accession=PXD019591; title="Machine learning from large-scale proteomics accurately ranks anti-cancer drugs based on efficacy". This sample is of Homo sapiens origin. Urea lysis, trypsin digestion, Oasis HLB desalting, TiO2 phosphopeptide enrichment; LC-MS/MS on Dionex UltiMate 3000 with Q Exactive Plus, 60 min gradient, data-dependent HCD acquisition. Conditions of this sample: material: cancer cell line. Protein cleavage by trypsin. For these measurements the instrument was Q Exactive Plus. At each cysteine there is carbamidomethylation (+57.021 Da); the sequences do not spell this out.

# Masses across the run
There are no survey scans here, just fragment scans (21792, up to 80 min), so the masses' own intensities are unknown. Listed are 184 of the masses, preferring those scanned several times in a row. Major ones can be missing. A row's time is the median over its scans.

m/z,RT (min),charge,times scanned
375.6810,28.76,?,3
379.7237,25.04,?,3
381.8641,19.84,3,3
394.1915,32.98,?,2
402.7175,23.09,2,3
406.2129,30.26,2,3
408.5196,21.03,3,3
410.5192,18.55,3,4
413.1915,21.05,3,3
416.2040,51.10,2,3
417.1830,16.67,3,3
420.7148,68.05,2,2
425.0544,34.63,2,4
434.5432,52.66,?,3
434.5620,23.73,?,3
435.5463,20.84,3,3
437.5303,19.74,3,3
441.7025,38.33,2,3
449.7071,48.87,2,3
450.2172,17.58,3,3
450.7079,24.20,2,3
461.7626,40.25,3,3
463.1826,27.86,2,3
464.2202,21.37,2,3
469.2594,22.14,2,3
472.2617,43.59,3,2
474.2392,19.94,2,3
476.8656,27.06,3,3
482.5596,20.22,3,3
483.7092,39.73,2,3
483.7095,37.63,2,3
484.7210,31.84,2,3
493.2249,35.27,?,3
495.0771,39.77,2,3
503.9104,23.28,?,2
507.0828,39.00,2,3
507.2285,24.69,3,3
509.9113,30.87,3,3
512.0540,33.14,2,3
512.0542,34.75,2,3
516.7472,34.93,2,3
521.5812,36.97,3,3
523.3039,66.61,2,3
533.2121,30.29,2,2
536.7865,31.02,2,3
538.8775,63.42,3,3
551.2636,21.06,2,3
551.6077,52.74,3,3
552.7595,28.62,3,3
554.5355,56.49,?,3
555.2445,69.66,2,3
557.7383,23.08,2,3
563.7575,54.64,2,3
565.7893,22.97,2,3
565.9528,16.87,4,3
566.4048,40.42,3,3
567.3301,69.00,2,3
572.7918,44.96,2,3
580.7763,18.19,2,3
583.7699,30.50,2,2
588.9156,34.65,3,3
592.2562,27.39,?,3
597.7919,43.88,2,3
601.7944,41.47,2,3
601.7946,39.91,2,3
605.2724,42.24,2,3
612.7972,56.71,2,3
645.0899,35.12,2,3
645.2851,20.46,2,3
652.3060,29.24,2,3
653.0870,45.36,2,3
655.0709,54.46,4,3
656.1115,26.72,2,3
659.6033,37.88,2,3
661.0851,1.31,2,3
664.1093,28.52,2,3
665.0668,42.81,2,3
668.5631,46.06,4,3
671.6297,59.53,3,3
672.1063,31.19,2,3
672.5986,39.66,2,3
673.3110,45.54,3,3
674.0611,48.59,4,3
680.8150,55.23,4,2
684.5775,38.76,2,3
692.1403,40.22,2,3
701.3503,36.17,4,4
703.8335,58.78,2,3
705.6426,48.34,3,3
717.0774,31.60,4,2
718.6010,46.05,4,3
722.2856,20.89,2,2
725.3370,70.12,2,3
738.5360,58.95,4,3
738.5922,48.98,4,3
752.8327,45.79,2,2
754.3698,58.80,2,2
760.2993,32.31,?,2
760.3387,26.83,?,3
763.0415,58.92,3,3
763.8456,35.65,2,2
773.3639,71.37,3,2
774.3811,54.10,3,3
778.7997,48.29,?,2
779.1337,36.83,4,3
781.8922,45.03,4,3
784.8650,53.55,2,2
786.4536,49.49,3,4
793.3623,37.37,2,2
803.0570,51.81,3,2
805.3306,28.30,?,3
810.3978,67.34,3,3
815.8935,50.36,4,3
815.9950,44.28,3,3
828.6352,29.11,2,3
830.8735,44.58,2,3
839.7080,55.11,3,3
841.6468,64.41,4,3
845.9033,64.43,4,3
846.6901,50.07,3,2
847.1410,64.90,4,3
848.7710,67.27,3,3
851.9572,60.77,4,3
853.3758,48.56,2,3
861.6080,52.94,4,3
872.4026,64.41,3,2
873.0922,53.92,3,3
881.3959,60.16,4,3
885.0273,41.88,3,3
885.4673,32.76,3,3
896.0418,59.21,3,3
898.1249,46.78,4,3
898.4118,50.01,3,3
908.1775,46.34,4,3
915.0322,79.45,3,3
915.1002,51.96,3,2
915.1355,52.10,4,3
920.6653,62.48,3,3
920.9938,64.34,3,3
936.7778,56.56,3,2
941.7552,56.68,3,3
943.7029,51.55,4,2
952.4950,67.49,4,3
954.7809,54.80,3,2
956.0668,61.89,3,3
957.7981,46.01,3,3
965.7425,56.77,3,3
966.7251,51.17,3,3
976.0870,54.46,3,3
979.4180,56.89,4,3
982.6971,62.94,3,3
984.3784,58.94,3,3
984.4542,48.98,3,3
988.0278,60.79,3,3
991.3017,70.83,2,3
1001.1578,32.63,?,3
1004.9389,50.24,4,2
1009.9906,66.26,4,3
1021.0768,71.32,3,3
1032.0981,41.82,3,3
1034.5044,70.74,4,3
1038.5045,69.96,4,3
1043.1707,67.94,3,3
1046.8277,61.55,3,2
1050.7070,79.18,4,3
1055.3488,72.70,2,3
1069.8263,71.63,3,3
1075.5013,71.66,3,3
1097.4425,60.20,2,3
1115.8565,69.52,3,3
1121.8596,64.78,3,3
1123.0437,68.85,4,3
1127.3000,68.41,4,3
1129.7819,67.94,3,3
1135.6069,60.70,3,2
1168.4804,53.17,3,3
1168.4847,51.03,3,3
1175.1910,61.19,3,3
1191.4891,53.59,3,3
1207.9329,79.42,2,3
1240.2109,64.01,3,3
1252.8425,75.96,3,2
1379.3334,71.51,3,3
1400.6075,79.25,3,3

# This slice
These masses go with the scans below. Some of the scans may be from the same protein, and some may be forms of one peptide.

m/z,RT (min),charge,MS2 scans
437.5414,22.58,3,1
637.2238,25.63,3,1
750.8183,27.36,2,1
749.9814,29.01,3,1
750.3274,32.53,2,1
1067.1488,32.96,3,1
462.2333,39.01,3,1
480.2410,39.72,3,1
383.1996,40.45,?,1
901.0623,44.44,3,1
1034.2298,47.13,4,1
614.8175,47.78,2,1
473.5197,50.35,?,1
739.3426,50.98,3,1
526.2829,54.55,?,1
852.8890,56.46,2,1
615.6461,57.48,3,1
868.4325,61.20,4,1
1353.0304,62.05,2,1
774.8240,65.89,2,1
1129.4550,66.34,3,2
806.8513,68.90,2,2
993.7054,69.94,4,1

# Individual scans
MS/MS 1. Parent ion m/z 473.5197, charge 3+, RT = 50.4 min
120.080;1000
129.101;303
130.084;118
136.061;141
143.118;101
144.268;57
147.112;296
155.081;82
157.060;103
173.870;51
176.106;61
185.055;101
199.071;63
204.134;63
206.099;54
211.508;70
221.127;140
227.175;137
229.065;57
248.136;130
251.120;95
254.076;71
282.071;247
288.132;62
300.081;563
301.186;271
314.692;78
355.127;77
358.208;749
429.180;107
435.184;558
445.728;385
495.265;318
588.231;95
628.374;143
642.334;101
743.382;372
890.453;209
Ions assigned:
* 147.11 = y1 +K
* 204.13 = y2 +G
* 301.19 = y3 +P
* 358.21 = y4 +G
* 495.27 = y5 +H
* 248.14 = y5²⁺
* 642.33 = y6 +F
* 743.38 = y7 +T
* 890.45 = y8 +F
* 445.73 = y8²⁺
* 129.10 = y1-H2O
* 130.08 = y1-NH3
* 185.06 = b2-H3PO4
* 300.08 = b3-H3PO4
* 155.08 = int GP
* 120.08 = imm. F
ID: S[Phospho]DDMFTFHGPGK, 0.99
Protein: E3 SUMO-protein ligase RanBP2 (RANBP2, P49792)

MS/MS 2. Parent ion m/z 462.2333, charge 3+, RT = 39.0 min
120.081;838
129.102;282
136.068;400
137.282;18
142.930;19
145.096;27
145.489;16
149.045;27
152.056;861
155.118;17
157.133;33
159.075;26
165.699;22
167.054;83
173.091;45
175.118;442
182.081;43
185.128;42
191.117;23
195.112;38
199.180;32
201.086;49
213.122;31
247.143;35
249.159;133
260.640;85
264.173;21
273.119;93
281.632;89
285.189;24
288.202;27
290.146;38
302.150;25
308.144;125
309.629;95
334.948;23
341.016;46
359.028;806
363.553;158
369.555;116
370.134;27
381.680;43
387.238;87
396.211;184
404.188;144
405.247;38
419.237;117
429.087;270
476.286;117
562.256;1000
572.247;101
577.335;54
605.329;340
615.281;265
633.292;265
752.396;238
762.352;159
Ions assigned: none
ID: no confident match

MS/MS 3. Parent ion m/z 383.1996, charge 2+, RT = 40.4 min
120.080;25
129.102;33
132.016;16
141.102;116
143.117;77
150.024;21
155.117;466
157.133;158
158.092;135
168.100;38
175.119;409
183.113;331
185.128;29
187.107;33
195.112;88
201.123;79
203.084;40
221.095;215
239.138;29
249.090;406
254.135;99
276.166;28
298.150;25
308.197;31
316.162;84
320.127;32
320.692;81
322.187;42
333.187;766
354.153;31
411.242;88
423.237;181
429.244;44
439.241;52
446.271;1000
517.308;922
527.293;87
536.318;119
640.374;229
Ions assigned:
* 175.12 = y1 +R
* 333.19 = y3 +SA
* 446.27 = y4 +L
* 517.31 = y5 +A
* 249.09 = b2 +M[Oxidation]T
* 320.13 = b3 +A
* 158.09 = y1-NH3
* 316.16 = y3-NH3
* 429.24 = y4-NH3
* 221.10 = a2
* 157.13 = int AL-CO
* 183.11 = int LS-H2O
* 185.13 = int AL
* 201.12 = int LS
ID: M[Oxidation]TALSAR, 0.95
Protein: Endonuclease III-like protein 1 (NTHL1, P78549)

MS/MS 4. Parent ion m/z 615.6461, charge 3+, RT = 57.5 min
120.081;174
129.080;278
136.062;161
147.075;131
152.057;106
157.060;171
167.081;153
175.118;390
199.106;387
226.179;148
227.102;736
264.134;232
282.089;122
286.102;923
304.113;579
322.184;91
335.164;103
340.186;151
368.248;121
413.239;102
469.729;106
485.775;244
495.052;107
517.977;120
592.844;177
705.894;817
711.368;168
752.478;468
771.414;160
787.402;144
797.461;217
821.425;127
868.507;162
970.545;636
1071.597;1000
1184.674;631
Ions assigned:
* 175.12 = y1 +R
* 752.48 = y6
* 970.55 = y8 +SM
* 485.78 = y8²⁺
* 1071.60 = y9 +T
* 1184.67 = y10 +L
* 592.84 = y10²⁺
* 705.89 = y12²⁺ +PE
* 771.41 = y13²⁺ +M
* 304.11 = b3 +SSE
* 157.06 = b2-H2O
* 286.10 = b3-H2O
* 147.08 = a2
* 199.11 = int PE-CO
* 227.10 = int PE
* 340.19 = int PEL
ID: SSEMPELTSMHTLLLR, 0.90
Protein: Myeloperoxidase (MPO, P05164)

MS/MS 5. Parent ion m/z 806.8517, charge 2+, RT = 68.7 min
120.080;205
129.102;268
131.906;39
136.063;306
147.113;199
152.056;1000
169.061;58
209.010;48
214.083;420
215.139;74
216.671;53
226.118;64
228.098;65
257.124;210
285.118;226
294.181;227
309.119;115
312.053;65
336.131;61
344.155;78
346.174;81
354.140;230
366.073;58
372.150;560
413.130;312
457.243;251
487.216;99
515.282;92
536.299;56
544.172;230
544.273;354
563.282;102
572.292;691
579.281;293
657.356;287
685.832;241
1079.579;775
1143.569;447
Ions assigned:
* 147.11 = y1 +K
* 294.18 = y2 +F
* 457.24 = y3 +Y
* 544.27 = y4 +S
* 657.36 = y5 +L
* 1143.57 = y9
* 572.29 = y9²⁺
* 129.10 = y1-H2O
* 1079.58 = y9-CH4SO
* 563.28 = y9-H2O²⁺
* 685.83 = y12-H3PO4²⁺
* 214.08 = b3-H2O
* 285.12 = b4-H2O
* 372.15 = b5-H3PO4
* 120.08 = imm. F
ID: SGSAS[Phospho]PM[Oxidation]ELLSYFK, 0.50 / SGS[Phospho]ASPM[Oxidation]ELLSYFK, 0.45
The doubt is over which residue is modified.
Protein: Myeloperoxidase (MPO, P05164)

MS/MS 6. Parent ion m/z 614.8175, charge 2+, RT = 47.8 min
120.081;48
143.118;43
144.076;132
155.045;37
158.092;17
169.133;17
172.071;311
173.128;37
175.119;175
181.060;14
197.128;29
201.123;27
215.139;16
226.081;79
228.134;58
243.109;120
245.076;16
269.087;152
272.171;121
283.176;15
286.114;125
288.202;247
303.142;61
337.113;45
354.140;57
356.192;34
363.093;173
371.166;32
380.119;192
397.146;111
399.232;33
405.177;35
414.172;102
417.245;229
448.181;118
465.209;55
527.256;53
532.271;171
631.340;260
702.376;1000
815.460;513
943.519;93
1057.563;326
Ions assigned:
* 175.12 = y1 +R
* 288.20 = y2 +I
* 417.25 = y3 +E
* 532.27 = y4 +D
* 631.34 = y5 +V
* 702.38 = y6 +A
* 815.46 = y7 +I
* 943.52 = y8 +Q
* 1057.56 = y9 +N
* 172.07 = b1 +[Carbamyl]-Q
* 286.11 = b2 +N
* 414.17 = b3 +Q
* 527.26 = b4 +I
* 158.09 = y1-NH3
* 399.23 = y3-H2O
* 269.09 = b2-NH3
* 397.15 = b3-NH3
* 144.08 = a1
* 243.11 = int NQ
* 245.08 = int DE
* 356.19 = int NQI
ID: [Carbamyl]-QNQIAVDEIR, 0.90
Protein: Myeloperoxidase (MPO, P05164)

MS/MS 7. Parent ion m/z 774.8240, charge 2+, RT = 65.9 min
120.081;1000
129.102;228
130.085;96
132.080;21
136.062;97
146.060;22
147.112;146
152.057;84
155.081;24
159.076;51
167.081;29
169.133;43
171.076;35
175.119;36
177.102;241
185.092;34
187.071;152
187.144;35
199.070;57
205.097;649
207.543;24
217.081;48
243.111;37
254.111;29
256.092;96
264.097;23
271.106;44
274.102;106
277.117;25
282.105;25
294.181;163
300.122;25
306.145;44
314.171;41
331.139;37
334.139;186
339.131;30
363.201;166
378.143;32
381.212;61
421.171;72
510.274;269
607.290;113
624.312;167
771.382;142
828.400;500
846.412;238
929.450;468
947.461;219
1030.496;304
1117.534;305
Ions assigned:
* 147.11 = y1 +K
* 294.18 = y2 +F
* 205.10 = b2 +FG
* 334.14 = b3 +E
* 421.17 = b4 +S
* 129.10 = y1-H2O
* 130.09 = y1-NH3
* 363.20 = y3-H3PO4
* 510.27 = y4-H3PO4
* 624.31 = y5-H3PO4
* 771.38 = y6-H3PO4
* 828.40 = y7-H3PO4
* 929.45 = y8-H3PO4
* 1030.50 = y9-H3PO4
* 1117.53 = y10-H3PO4
* 177.10 = a2
* 306.15 = a3
* 159.08 = int TG
* 187.07 = int GE
* 199.07 = int ES-H2O
* 217.08 = int ES
* 256.09 = int GES-H2O
* 274.10 = int GES
* 120.08 = imm. F
ID: FGESTTGFNFS[Phospho]FK, 0.95
Protein: E3 SUMO-protein ligase RanBP2 (RANBP2, P49792)

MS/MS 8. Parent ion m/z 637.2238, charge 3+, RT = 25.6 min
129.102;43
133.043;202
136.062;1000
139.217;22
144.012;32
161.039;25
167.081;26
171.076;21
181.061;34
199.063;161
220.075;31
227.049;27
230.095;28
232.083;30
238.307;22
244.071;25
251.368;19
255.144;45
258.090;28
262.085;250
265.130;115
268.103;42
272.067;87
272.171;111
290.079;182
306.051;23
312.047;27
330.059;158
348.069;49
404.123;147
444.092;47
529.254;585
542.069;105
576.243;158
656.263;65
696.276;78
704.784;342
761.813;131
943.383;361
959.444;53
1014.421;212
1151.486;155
Ions assigned:
* 272.17 = y2 +PR
* 529.25 = y4 +PC
* 265.13 = y4²⁺
* 290.08 = b2 +CE
* 404.12 = b3 +N
* 255.14 = y2-NH3
* 943.38 = y8-H3PO4
* 1014.42 = y9-H3PO4
* 1151.49 = y10-H3PO4
* 576.24 = y10-H3PO4²⁺
* 656.26 = y11-H3PO4²⁺
* 704.78 = y12-H3PO4²⁺
* 761.81 = y13-H3PO4²⁺
* 272.07 = b2-H2O
* 133.04 = a1
* 262.09 = a2
* 230.10 = int PC-CO
* 258.09 = int PC
ID: CENPCHAGS[Phospho]CQPCPR, 0.99
Protein: NF-X1-type zinc finger protein NFXL1 (NFXL1, Q6ZNB6)

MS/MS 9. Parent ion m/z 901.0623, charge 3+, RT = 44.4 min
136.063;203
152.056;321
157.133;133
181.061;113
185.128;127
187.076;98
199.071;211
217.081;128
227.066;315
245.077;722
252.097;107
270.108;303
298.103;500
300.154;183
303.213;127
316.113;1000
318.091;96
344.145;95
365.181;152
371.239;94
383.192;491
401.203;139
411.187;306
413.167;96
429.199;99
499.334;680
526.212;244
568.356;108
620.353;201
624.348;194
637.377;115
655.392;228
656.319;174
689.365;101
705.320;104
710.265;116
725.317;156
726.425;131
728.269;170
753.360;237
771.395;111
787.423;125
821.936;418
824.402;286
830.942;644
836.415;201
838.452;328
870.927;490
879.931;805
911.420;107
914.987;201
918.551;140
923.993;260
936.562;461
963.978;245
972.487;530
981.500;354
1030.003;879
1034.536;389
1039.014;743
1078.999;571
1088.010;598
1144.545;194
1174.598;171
Ions assigned:
* 303.21 = y2 +RK
* 499.33 = y4 +PV
* 753.36 = y6 +SS[Phospho]
* 824.40 = y7 +A
* 1034.54 = y9 +PL
* 705.32 = y12²⁺ +HAS[Phospho]
* 245.08 = b2 +ED
* 316.11 = b3 +A
* 429.20 = b4 +L
* 568.36 = y5-H3PO4
* 655.39 = y6-H3PO4
* 726.43 = y7-H3PO4
* 936.56 = y9-H3PO4
* 1174.60 = y11-H3PO4
* 836.42 = y16-H3PO4²⁺
* 879.93 = y17-H3PO4²⁺
* 1088.01 = y21-H3PO4²⁺
* 1144.55 = y22-H3PO4²⁺
* 227.07 = b2-H2O
* 298.10 = b3-H2O
* 411.19 = b4-H2O
* 526.21 = b5-H2O
* 728.27 = b7-H2O
* 217.08 = a2
* 401.20 = a4
* 157.13 = int AL-CO
* 185.13 = int AL
* 300.15 = int DAL
* 318.09 = int DDS
* 344.15 = int LDD
ID: EDALDDSVSSSSVHAS[Phospho]PLASS[Phospho]PVRK, 0.95
Protein: E3 SUMO-protein ligase RanBP2 (RANBP2, P49792) (or a close relative)

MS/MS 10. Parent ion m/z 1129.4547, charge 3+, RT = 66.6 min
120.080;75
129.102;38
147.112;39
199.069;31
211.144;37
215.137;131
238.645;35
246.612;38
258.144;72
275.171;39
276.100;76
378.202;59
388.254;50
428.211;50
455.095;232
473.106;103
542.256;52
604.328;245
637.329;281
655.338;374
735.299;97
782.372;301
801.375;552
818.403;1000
Ions assigned:
* 147.11 = y1 +K
* 275.17 = y2 +Q
* 388.25 = y3 +L
* 604.33 = y5 +SE
* 211.14 = b2 +LP
* 129.10 = y1-H2O
* 258.14 = y2-NH3
* 120.08 = imm. F
ID: LPPTFFCGVCS[Phospho]DTDEDNGNGEDFQSELQK, 0.20 / LPPT[Phospho]FFCGVCSDTDEDNGNGEDFQSELQK, 0.20 / LPPTFFCGVCSDT[Phospho]DEDNGNGEDFQSELQK, 0.10
The doubt is over which residue is modified.
Protein: E3 SUMO-protein ligase RanBP2 (RANBP2, P49792), if the peptide is right

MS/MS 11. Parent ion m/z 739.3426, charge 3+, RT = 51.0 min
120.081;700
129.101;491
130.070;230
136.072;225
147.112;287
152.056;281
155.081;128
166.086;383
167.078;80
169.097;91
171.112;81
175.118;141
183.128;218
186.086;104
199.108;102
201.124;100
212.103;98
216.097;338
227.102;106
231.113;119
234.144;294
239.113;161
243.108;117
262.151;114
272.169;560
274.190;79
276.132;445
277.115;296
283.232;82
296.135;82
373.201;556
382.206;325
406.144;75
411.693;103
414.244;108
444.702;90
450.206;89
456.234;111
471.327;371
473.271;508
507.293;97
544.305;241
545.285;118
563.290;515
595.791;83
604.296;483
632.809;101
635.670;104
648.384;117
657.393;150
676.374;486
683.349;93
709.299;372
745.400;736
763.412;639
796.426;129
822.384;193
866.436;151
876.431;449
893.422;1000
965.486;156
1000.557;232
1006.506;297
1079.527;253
Ions assigned:
* 166.09 = y1 +F
* 239.11 = b2 +HT
* 296.14 = b3 +G
* 450.21 = b5 +PG
* 563.29 = b6 +L
* 676.37 = b7 +L
* 763.41 = b8 +S
* 382.21 = b8²⁺
* 965.49 = b10 +MA
* 1079.53 = b11 +N
* 604.30 = b12²⁺ +Q
* 632.81 = b13²⁺ +G
* 276.13 = y2-H2O
* 277.12 = y2-NH3
* 545.29 = b6-H2O
* 745.40 = b8-H2O
* 373.20 = b8-H2O²⁺
* 876.43 = b9-H2O
* 595.79 = b12-NH3²⁺
* 648.38 = a7
* 155.08 = int GP
* 171.11 = int GL
* 186.09 = int AN
* 201.12 = int LS
* 212.10 = int GPG
* 216.10 = int NT
* 243.11 = int NQ
* 120.08 = imm. F
ID: HTGPGLLSMANQGQNTNNSQF, 0.99
Protein: E3 SUMO-protein ligase RanBP2 (RANBP2, P49792)

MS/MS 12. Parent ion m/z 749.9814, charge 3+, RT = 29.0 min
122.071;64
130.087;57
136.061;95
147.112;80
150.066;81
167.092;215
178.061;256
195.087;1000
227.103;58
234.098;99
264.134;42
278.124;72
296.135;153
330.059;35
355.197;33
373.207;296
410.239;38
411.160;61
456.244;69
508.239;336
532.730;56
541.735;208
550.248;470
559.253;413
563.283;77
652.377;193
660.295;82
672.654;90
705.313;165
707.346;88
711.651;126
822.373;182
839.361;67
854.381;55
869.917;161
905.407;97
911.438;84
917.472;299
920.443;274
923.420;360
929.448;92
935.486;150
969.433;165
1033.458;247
Ions assigned:
* 147.11 = y1 +K
* 373.21 = y3 +PE
* 1033.46 = y9
* 195.09 = b2 +GH
* 296.14 = b3 +T
* 411.16 = b4 +D
* 854.38 = b8
* 130.09 = y1-NH3
* 355.20 = y3-H2O
* 456.24 = y4-H3PO4
* 935.49 = y9-H3PO4
* 278.12 = b3-H2O
* 559.25 = b11-H3PO4²⁺
* 167.09 = a2
* 227.10 = int PE
ID: GHTDTEGRPPS[Phospho]PPPTST[Phospho]PEK, 0.75 / GHTDTEGRPPS[Phospho]PPPTS[Phospho]TPEK, 0.10
The doubt is over which residue is modified.
Protein: Heat shock factor protein 1 (HSF1, Q00613)

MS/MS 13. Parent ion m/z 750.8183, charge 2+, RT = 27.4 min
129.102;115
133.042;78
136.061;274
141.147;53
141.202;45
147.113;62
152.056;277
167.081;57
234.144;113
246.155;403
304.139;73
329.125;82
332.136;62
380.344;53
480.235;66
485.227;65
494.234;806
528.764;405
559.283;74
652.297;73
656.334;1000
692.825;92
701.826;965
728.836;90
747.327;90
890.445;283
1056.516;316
Ions assigned:
* 246.16 = y2 +AR
* 559.28 = y5 +SPE
* 656.33 = y6 +P
* 890.45 = y8 +PH
* 480.24 = y9-H3PO4²⁺
* 1056.52 = y10-H3PO4
* 528.76 = y10-H3PO4²⁺
* 652.30 = y12-H3PO4²⁺
* 329.13 = b3-H2O
* 747.33 = b7-H3PO4
* 701.83 = precursor-H3PO4²⁺
* 133.04 = imm. C(cam)
ID: VSCPS[Phospho]PHPSPEAR, 0.99
Protein: Peripheral-type benzodiazepine receptor-associated protein 1 (TSPOAP1, O95153)

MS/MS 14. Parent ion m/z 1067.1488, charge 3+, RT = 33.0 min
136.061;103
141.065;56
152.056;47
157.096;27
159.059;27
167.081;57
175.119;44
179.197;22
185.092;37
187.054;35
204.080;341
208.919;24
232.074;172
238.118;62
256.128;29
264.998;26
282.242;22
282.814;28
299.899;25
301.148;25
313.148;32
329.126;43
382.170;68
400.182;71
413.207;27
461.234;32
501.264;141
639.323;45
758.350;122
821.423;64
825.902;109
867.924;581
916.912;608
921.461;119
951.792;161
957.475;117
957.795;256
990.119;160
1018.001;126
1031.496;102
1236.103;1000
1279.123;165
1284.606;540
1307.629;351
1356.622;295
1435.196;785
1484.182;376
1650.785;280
Ions assigned:
* 175.12 = y1 +R
* 639.32 = y5
* 921.46 = y8 +GPQ
* 461.23 = y8²⁺
* 1650.79 = y17
* 825.90 = y17²⁺
* 990.12 = y31³⁺
* 232.07 = b2 +CA
* 329.13 = b3 +P
* 1031.50 = y21-H3PO4²⁺
* 1236.10 = y26-H3PO4²⁺
* 204.08 = a2
* 238.12 = int APS-H2O
* 256.13 = int APS
* 313.15 = int PSAG
* 400.18 = int PSAGS
ID: CAPSAGSPAAAVGRES[Phospho]PGAAATSSSGPQAQQHR, 0.85
Protein: 7SK snRNA methylphosphate capping enzyme (MEPCE, Q7L2J0)

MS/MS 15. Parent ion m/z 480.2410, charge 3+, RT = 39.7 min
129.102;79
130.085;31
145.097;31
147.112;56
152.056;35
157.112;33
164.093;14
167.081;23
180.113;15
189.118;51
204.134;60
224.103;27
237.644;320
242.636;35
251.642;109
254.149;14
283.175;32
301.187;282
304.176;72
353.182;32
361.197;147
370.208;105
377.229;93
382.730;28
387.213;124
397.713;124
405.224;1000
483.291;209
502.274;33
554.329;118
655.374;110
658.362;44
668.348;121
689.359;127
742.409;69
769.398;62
Ions assigned:
* 147.11 = y1 +K
* 204.13 = y2 +G
* 301.19 = y3 +P
* 304.18 = b2 +RF
* 405.22 = b3 +T
* 502.27 = b4 +P
* 251.64 = b4²⁺
* 129.10 = y1-H2O
* 130.09 = y1-NH3
* 283.18 = y3-H2O
* 370.21 = y4-H3PO4
* 483.29 = y5-H3PO4
* 554.33 = y6-H3PO4
* 655.37 = y7-H3PO4
* 742.41 = y8-H3PO4
* 387.21 = b3-H2O
* 242.64 = b4-H2O²⁺
* 668.35 = b6-H2O
* 769.40 = b7-H2O
* 377.23 = a3
ID: RFTPPSTALS[Phospho]PGK, 0.99
Protein: Runt-related transcription factor 1 (RUNX1, Q01196)

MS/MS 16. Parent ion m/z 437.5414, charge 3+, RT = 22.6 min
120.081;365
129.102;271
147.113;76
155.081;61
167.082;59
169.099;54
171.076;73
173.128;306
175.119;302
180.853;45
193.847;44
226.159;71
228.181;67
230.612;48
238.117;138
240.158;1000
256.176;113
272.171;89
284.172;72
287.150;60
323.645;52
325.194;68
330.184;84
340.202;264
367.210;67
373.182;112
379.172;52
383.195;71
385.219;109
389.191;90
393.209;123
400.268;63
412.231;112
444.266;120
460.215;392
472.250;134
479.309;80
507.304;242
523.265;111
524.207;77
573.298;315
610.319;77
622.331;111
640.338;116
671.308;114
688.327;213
Ions assigned:
* 147.11 = y1 +K
* 284.17 = y2 +H
* 385.22 = y3 +T
* 472.25 = y4 +S
* 573.30 = y5 +T
* 287.15 = y5²⁺
* 688.33 = y6 +D
* 256.18 = b2 +RV
* 129.10 = y1-H2O
* 367.21 = y3-H2O
* 120.08 = b2-NH3²⁺
* 325.19 = b3-H3PO4
* 412.23 = b4-H3PO4
* 640.34 = b6-H3PO4
* 228.18 = a2
ID: RVS[Phospho]SLDTSTHK, 0.65 / RVSS[Phospho]LDTSTHK, 0.35
The doubt is over which residue is modified.
Protein: ATP-dependent RNA helicase DDX50 (DDX50, Q9BQ39)

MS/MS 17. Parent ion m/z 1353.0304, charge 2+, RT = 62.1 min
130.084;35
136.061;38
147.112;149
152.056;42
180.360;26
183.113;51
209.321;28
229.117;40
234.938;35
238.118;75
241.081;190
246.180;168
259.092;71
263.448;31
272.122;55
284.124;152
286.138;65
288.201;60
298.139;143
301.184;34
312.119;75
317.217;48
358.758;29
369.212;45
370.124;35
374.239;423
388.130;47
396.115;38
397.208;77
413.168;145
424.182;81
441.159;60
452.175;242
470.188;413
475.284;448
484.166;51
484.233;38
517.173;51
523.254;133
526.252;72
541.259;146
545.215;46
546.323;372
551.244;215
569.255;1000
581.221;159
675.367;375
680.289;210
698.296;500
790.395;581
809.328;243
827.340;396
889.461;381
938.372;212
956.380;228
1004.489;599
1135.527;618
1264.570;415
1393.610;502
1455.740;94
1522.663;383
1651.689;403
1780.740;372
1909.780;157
Ions assigned:
* 147.11 = y1 +K
* 246.18 = y2 +V
* 317.22 = y3 +A
* 374.24 = y4 +G
* 475.28 = y5 +T
* 546.32 = y6 +A
* 675.37 = y7 +E
* 790.40 = y8 +D
* 889.46 = y9 +V
* 1004.49 = y10 +D
* 1135.53 = y11 +M
* 1264.57 = y12 +E
* 1393.61 = y13 +E
* 1522.66 = y14 +E
* 1651.69 = y15 +E
* 1780.74 = y16 +E
* 1909.78 = y17 +E
* 286.14 = b3 +GDL
* 130.08 = y1-NH3
* 470.19 = b5-H3PO4
* 569.26 = b6-H3PO4
* 698.30 = b7-H3PO4
* 827.34 = b8-H3PO4
* 956.38 = b9-H3PO4
* 229.12 = int DL
* 241.08 = int EE-H2O
* 259.09 = int EE
* 396.12 = int DLS[Phospho]
* 517.17 = int EEEE
ID: GDLS[Phospho]DVEEEEEEEMDVDEATGAVK, 0.99
Protein: Paired amphipathic helix protein Sin3a (SIN3A, Q96ST3)

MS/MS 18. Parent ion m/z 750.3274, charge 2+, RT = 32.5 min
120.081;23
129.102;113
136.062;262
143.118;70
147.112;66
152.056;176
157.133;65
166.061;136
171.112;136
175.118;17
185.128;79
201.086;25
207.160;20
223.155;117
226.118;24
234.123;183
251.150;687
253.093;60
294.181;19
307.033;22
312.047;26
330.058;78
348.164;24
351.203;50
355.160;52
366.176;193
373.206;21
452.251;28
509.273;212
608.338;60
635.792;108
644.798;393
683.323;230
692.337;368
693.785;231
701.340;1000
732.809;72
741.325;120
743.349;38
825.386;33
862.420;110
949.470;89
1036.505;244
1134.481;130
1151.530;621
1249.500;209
Ions assigned:
* 147.11 = y1 +K
* 294.18 = y2 +F
* 351.20 = y3 +G
* 452.25 = y4 +T
* 509.27 = y5 +G
* 608.34 = y6 +V
* 1134.48 = y11
* 1249.50 = y12 +D
* 693.79 = y13²⁺ +H
* 251.15 = b2 +LH
* 366.18 = b3 +D
* 129.10 = y1-H2O
* 949.47 = y10-H3PO4
* 1036.51 = y11-H3PO4
* 1151.53 = y12-H3PO4
* 644.80 = y13-H3PO4²⁺
* 348.16 = b3-H2O
* 223.16 = a2
* 701.34 = precursor-H3PO4²⁺
* 741.33 = precursor-H2O²⁺
* 253.09 = int HD
* 120.08 = imm. F
ID: LHDSSGS[Phospho]QVGTGFK, 0.60 / LHDSS[Phospho]GSQVGTGFK, 0.30 / LHDS[Phospho]SGSQVGTGFK, 0.05
The doubt is over which residue is modified.
Protein: E3 SUMO-protein ligase RanBP2 (RANBP2, P49792)

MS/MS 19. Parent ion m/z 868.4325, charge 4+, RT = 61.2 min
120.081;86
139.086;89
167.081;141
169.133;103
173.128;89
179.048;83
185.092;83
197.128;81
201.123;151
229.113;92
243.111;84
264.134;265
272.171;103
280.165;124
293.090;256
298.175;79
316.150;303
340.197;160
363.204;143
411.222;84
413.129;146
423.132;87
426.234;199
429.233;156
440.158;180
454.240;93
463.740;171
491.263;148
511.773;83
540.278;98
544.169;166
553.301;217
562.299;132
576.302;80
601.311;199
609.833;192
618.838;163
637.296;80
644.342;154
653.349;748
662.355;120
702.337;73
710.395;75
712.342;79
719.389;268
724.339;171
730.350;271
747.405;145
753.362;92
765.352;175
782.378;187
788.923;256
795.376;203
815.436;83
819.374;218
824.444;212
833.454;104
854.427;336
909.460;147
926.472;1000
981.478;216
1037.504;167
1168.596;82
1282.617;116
Ions assigned:
* 340.20 = y3 +HAI
* 454.24 = y4 +N
* 601.31 = y5 +F
* 730.35 = y6 +E
* 926.47 = y8 +PV
* 463.74 = y8²⁺
* 1282.62 = y11 +NNQ
* 854.43 = y15²⁺
* 712.34 = y6-H2O
* 1037.50 = y9-NH3
* 167.08 = b2-H3PO4
* 264.13 = b3-H3PO4
* 363.20 = b4-H3PO4
* 491.26 = b5-H3PO4
* 511.77 = b10-H3PO4²⁺
* 562.30 = b11-H3PO4²⁺
* 618.84 = b12-H3PO4²⁺
* 662.36 = b13-H3PO4²⁺
* 702.34 = b13-H2O²⁺
* 747.41 = b15-H3PO4²⁺
* 833.45 = b17-H3PO4²⁺
* 169.13 = int PV-CO
* 173.13 = int VT-CO
* 185.09 = int PS
* 197.13 = int PV
* 201.12 = int VT
* 280.17 = int TPV-H2O
* 298.18 = int TPV
* 426.23 = int PSLQ
* 540.28 = int PSLQN
* 724.34 = int PVEFNH
* 120.08 = imm. F
ID: S[Phospho]PPVQPHTPVTISLGTAPSLQNNQPVEFNHAI, 0.85 / SPPVQPHT[Phospho]PVTISLGTAPSLQNNQPVEFNHAI, 0.10
The doubt is over which residue is modified.
Protein: Paired amphipathic helix protein Sin3a (SIN3A, Q96ST3)

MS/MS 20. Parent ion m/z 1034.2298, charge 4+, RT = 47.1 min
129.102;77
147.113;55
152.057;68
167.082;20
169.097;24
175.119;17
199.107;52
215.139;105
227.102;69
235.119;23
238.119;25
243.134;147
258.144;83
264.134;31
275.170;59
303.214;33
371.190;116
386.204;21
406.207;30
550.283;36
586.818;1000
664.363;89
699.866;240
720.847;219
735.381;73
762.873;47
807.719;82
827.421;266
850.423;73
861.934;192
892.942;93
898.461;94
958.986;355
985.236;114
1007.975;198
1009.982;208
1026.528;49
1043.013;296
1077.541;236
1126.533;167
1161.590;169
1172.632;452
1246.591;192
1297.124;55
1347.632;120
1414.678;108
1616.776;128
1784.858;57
Ions assigned:
* 147.11 = y1 +K
* 275.17 = y2 +Q
* 664.36 = y5 +LFE
* 850.42 = y7 +AD
* 1172.63 = y10 +PPK
* 586.82 = y10²⁺
* 699.87 = y12²⁺ +PE
* 735.38 = y13²⁺ +A
* 827.42 = y15²⁺ +PS
* 1007.98 = y18²⁺ +PPS[Phospho]
* 243.13 = b2 +LE
* 371.19 = b3 +Q
* 1347.63 = b11
* 1616.78 = b14 +PTA
* 1784.86 = b16 +PA
* 892.94 = b16²⁺
* 129.10 = y1-H2O
* 258.14 = y2-NH3
* 386.20 = y3-H2O
* 861.93 = y16-H3PO4²⁺
* 958.99 = y18-H3PO4²⁺
* 1126.53 = y21-H3PO4²⁺
* 215.14 = a2
* 169.10 = int AP
* 199.11 = int PT
* 227.10 = int PE
ID: LEQPEEDKYSKPTAPAPS[Phospho]APPS[Phospho]PSAPEPPKADLFEQK, 0.85
Protein: Protein AF-17 (MLLT6, P55198)

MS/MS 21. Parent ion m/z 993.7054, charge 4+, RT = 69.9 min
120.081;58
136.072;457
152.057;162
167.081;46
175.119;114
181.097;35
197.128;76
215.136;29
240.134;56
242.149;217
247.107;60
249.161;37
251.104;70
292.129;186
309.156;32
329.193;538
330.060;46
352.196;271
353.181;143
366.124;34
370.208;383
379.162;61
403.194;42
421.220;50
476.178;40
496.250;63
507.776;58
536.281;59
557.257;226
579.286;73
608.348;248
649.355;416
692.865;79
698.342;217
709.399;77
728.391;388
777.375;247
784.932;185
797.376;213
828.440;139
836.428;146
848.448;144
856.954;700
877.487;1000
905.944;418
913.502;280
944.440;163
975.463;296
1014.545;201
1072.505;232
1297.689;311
Ions assigned:
* 175.12 = y1 +R
* 329.19 = y3 +PG
* 975.46 = y9
* 698.34 = y13²⁺
* 777.38 = y15²⁺ +AS
* 905.94 = y18²⁺ +GSI
* 242.15 = b2 +QI
* 370.21 = b3 +Q
* 608.35 = y6-H3PO4
* 709.40 = y7-H3PO4
* 877.49 = y9-H3PO4
* 1014.55 = y10-H3PO4
* 507.78 = y10-H3PO4²⁺
* 1297.69 = y13-H3PO4
* 649.36 = y13-H3PO4²⁺
* 692.87 = y14-H3PO4²⁺
* 728.39 = y15-H3PO4²⁺
* 784.93 = y16-H3PO4²⁺
* 828.44 = y17-H3PO4²⁺
* 856.95 = y18-H3PO4²⁺
* 913.50 = y19-H3PO4²⁺
* 352.20 = b3-H2O
* 353.18 = b3-NH3
* 536.28 = b5-H3PO4
* 251.10 = int SY
* 292.13 = int YQ
* 379.16 = int QSY
* 421.22 = int PSVH
ID: QIQPS[Phospho]PPWSYDQSYQYLGSIASPSVHPATPIS[Phospho]PGR, 0.35 / QIQPSPPWSYDQSY[Phospho]QYLGSIASPSVHPATPIS[Phospho]PGR, 0.15 / QIQPSPPWS[Phospho]YDQSYQYLGSIASPSVHPATPIS[Phospho]PGR, 0.15 / QIQPSPPWSYDQS[Phospho]YQYLGSIASPSVHPATPIS[Phospho]PGR, 0.10
The doubt is over which residue is modified.
Protein: Runt-related transcription factor 1 (RUNX1, Q01196), if the peptide is right

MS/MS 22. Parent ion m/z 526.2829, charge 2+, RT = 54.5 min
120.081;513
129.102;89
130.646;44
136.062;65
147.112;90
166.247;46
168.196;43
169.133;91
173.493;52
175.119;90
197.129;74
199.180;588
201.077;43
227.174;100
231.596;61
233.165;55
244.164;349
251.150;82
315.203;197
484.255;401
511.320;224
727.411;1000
Ions assigned:
* 147.11 = y1 +K
* 244.16 = y2 +P
* 315.20 = y3 +A
* 511.32 = y5 +PV
* 227.17 = b2 +II
* 129.10 = y1-H2O
* 727.41 = y7-H3PO4
* 199.18 = a2
* 169.13 = int PV-CO
* 197.13 = int PV
* 120.08 = imm. F
ID: IIFS[Phospho]PVAPK, 0.99
Protein: UDP-N-acetylglucosamine--peptide N-acetylglucosaminyltransferase 110 kDa subunit (OGT, O15294)

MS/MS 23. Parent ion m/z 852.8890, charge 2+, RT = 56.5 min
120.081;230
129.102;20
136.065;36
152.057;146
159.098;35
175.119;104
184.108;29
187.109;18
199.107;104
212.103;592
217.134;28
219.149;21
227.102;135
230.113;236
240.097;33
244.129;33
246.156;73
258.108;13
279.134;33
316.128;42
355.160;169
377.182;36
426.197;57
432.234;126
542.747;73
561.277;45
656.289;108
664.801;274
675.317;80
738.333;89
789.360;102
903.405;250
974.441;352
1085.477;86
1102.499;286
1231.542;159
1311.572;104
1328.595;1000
Ions assigned:
* 175.12 = y1 +R
* 246.16 = y2 +A
* 432.23 = y3 +W
* 561.28 = y4 +E
* 675.32 = y5 +N
* 789.36 = y6 +N
* 903.41 = y7 +N
* 974.44 = y8 +A
* 1102.50 = y9 +Q
* 1231.54 = y10 +E
* 1328.60 = y11 +P
* 664.80 = y11²⁺
* 738.33 = y12²⁺ +F
* 230.11 = b2 +[Carbamyl]-SV
* 377.18 = b3 +F
* 1085.48 = y9-NH3
* 542.75 = y9-H2O²⁺
* 1311.57 = y11-NH3
* 656.29 = y11-NH3²⁺
* 212.10 = b2-H2O
* 199.11 = int PE-CO
* 227.10 = int PE
* 240.10 = int EQ-H2O
* 258.11 = int EQ
* 316.13 = int EW
* 355.16 = int PEQ
* 426.20 = int PEQA
* 120.08 = imm. F
ID: [Carbamyl]-SVFPEQANNNEWAR, 0.85
Protein: 26S proteasome non-ATPase regulatory subunit 3 (PSMD3, O43242)

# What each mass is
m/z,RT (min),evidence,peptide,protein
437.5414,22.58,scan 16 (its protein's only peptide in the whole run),RVS[Phospho]SLDTSTHK (site uncertain),DDX50 (rests on one peptide)
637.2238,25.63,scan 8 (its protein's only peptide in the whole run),CENPCHAGS[Phospho]CQPCPR,NFXL1 (rests on one peptide)
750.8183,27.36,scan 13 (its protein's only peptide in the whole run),VSCPS[Phospho]PHPSPEAR,TSPOAP1 (rests on one peptide)
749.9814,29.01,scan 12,GHTDTEGRPPS[Phospho]PPPTST[Phospho]PEK (site uncertain),HSF1
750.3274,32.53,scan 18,LHDSSGS[Phospho]QVGTGFK (site uncertain),RANBP2
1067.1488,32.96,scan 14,CAPSAGSPAAAVGRES[Phospho]PGAAATSSSGPQAQQHR,MEPCE
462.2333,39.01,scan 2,no label,-
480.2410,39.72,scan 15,RFTPPSTALS[Phospho]PGK,RUNX1
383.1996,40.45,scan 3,M[Oxidation]TALSAR,NTHL1
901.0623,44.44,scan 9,EDALDDSVSSSSVHAS[Phospho]PLASS[Phospho]PVRK,RANBP2 (or a close relative)
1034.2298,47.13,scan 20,LEQPEEDKYSKPTAPAPS[Phospho]APPS[Phospho]PSAPEPPKADLFEQK,MLLT6
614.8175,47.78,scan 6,[Carbamyl]-QNQIAVDEIR,MPO
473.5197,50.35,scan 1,S[Phospho]DDMFTFHGPGK,RANBP2
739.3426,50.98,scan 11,HTGPGLLSMANQGQNTNNSQF,RANBP2
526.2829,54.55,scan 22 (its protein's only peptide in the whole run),IIFS[Phospho]PVAPK,OGT (rests on one peptide)
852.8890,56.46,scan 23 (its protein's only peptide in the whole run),[Carbamyl]-SVFPEQANNNEWAR,PSMD3 (rests on one peptide)
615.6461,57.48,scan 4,SSEMPELTSMHTLLLR,MPO
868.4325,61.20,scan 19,S[Phospho]PPVQPHTPVTISLGTAPSLQNNQPVEFNHAI (site uncertain),SIN3A
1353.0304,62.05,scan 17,GDLS[Phospho]DVEEEEEEEMDVDEATGAVK,SIN3A
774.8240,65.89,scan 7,FGESTTGFNFS[Phospho]FK,RANBP2
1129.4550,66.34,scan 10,LPPTFFCGVCS[Phospho]DTDEDNGNGEDFQSELQK (only a guess),"RANBP2, if the peptide is right"
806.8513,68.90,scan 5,SGSAS[Phospho]PM[Oxidation]ELLSYFK (site uncertain),MPO
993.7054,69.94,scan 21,QIQPS[Phospho]PPWSYDQSYQYLGSIASPSVHPATPIS[Phospho]PGR (only a guess),"RUNX1, if the peptide is right"

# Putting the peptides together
- Scans 1, 7, 9, 11 and 18: 5 peptides of E3 SUMO-protein ligase RanBP2 (RANBP2, P49792). These scans cover residues 1128-1139, 1829-1842, 2231-2255, 2260-2272 and 3152-3172 of its 3224 residues. 1 of the peptides could also come from a close relative. Scan 10 may belong here too.
- Scans 4, 5 and 6: 3 peptides of Myeloperoxidase (MPO, P05164). These scans cover residues 90-103, 406-421 and 560-569 of its 745 residues.
- Scans 17 and 19: 2 peptides of Paired amphipathic helix protein Sin3a (SIN3A, Q96ST3). These scans cover residues 277-308 and 829-852 of its 1273 residues.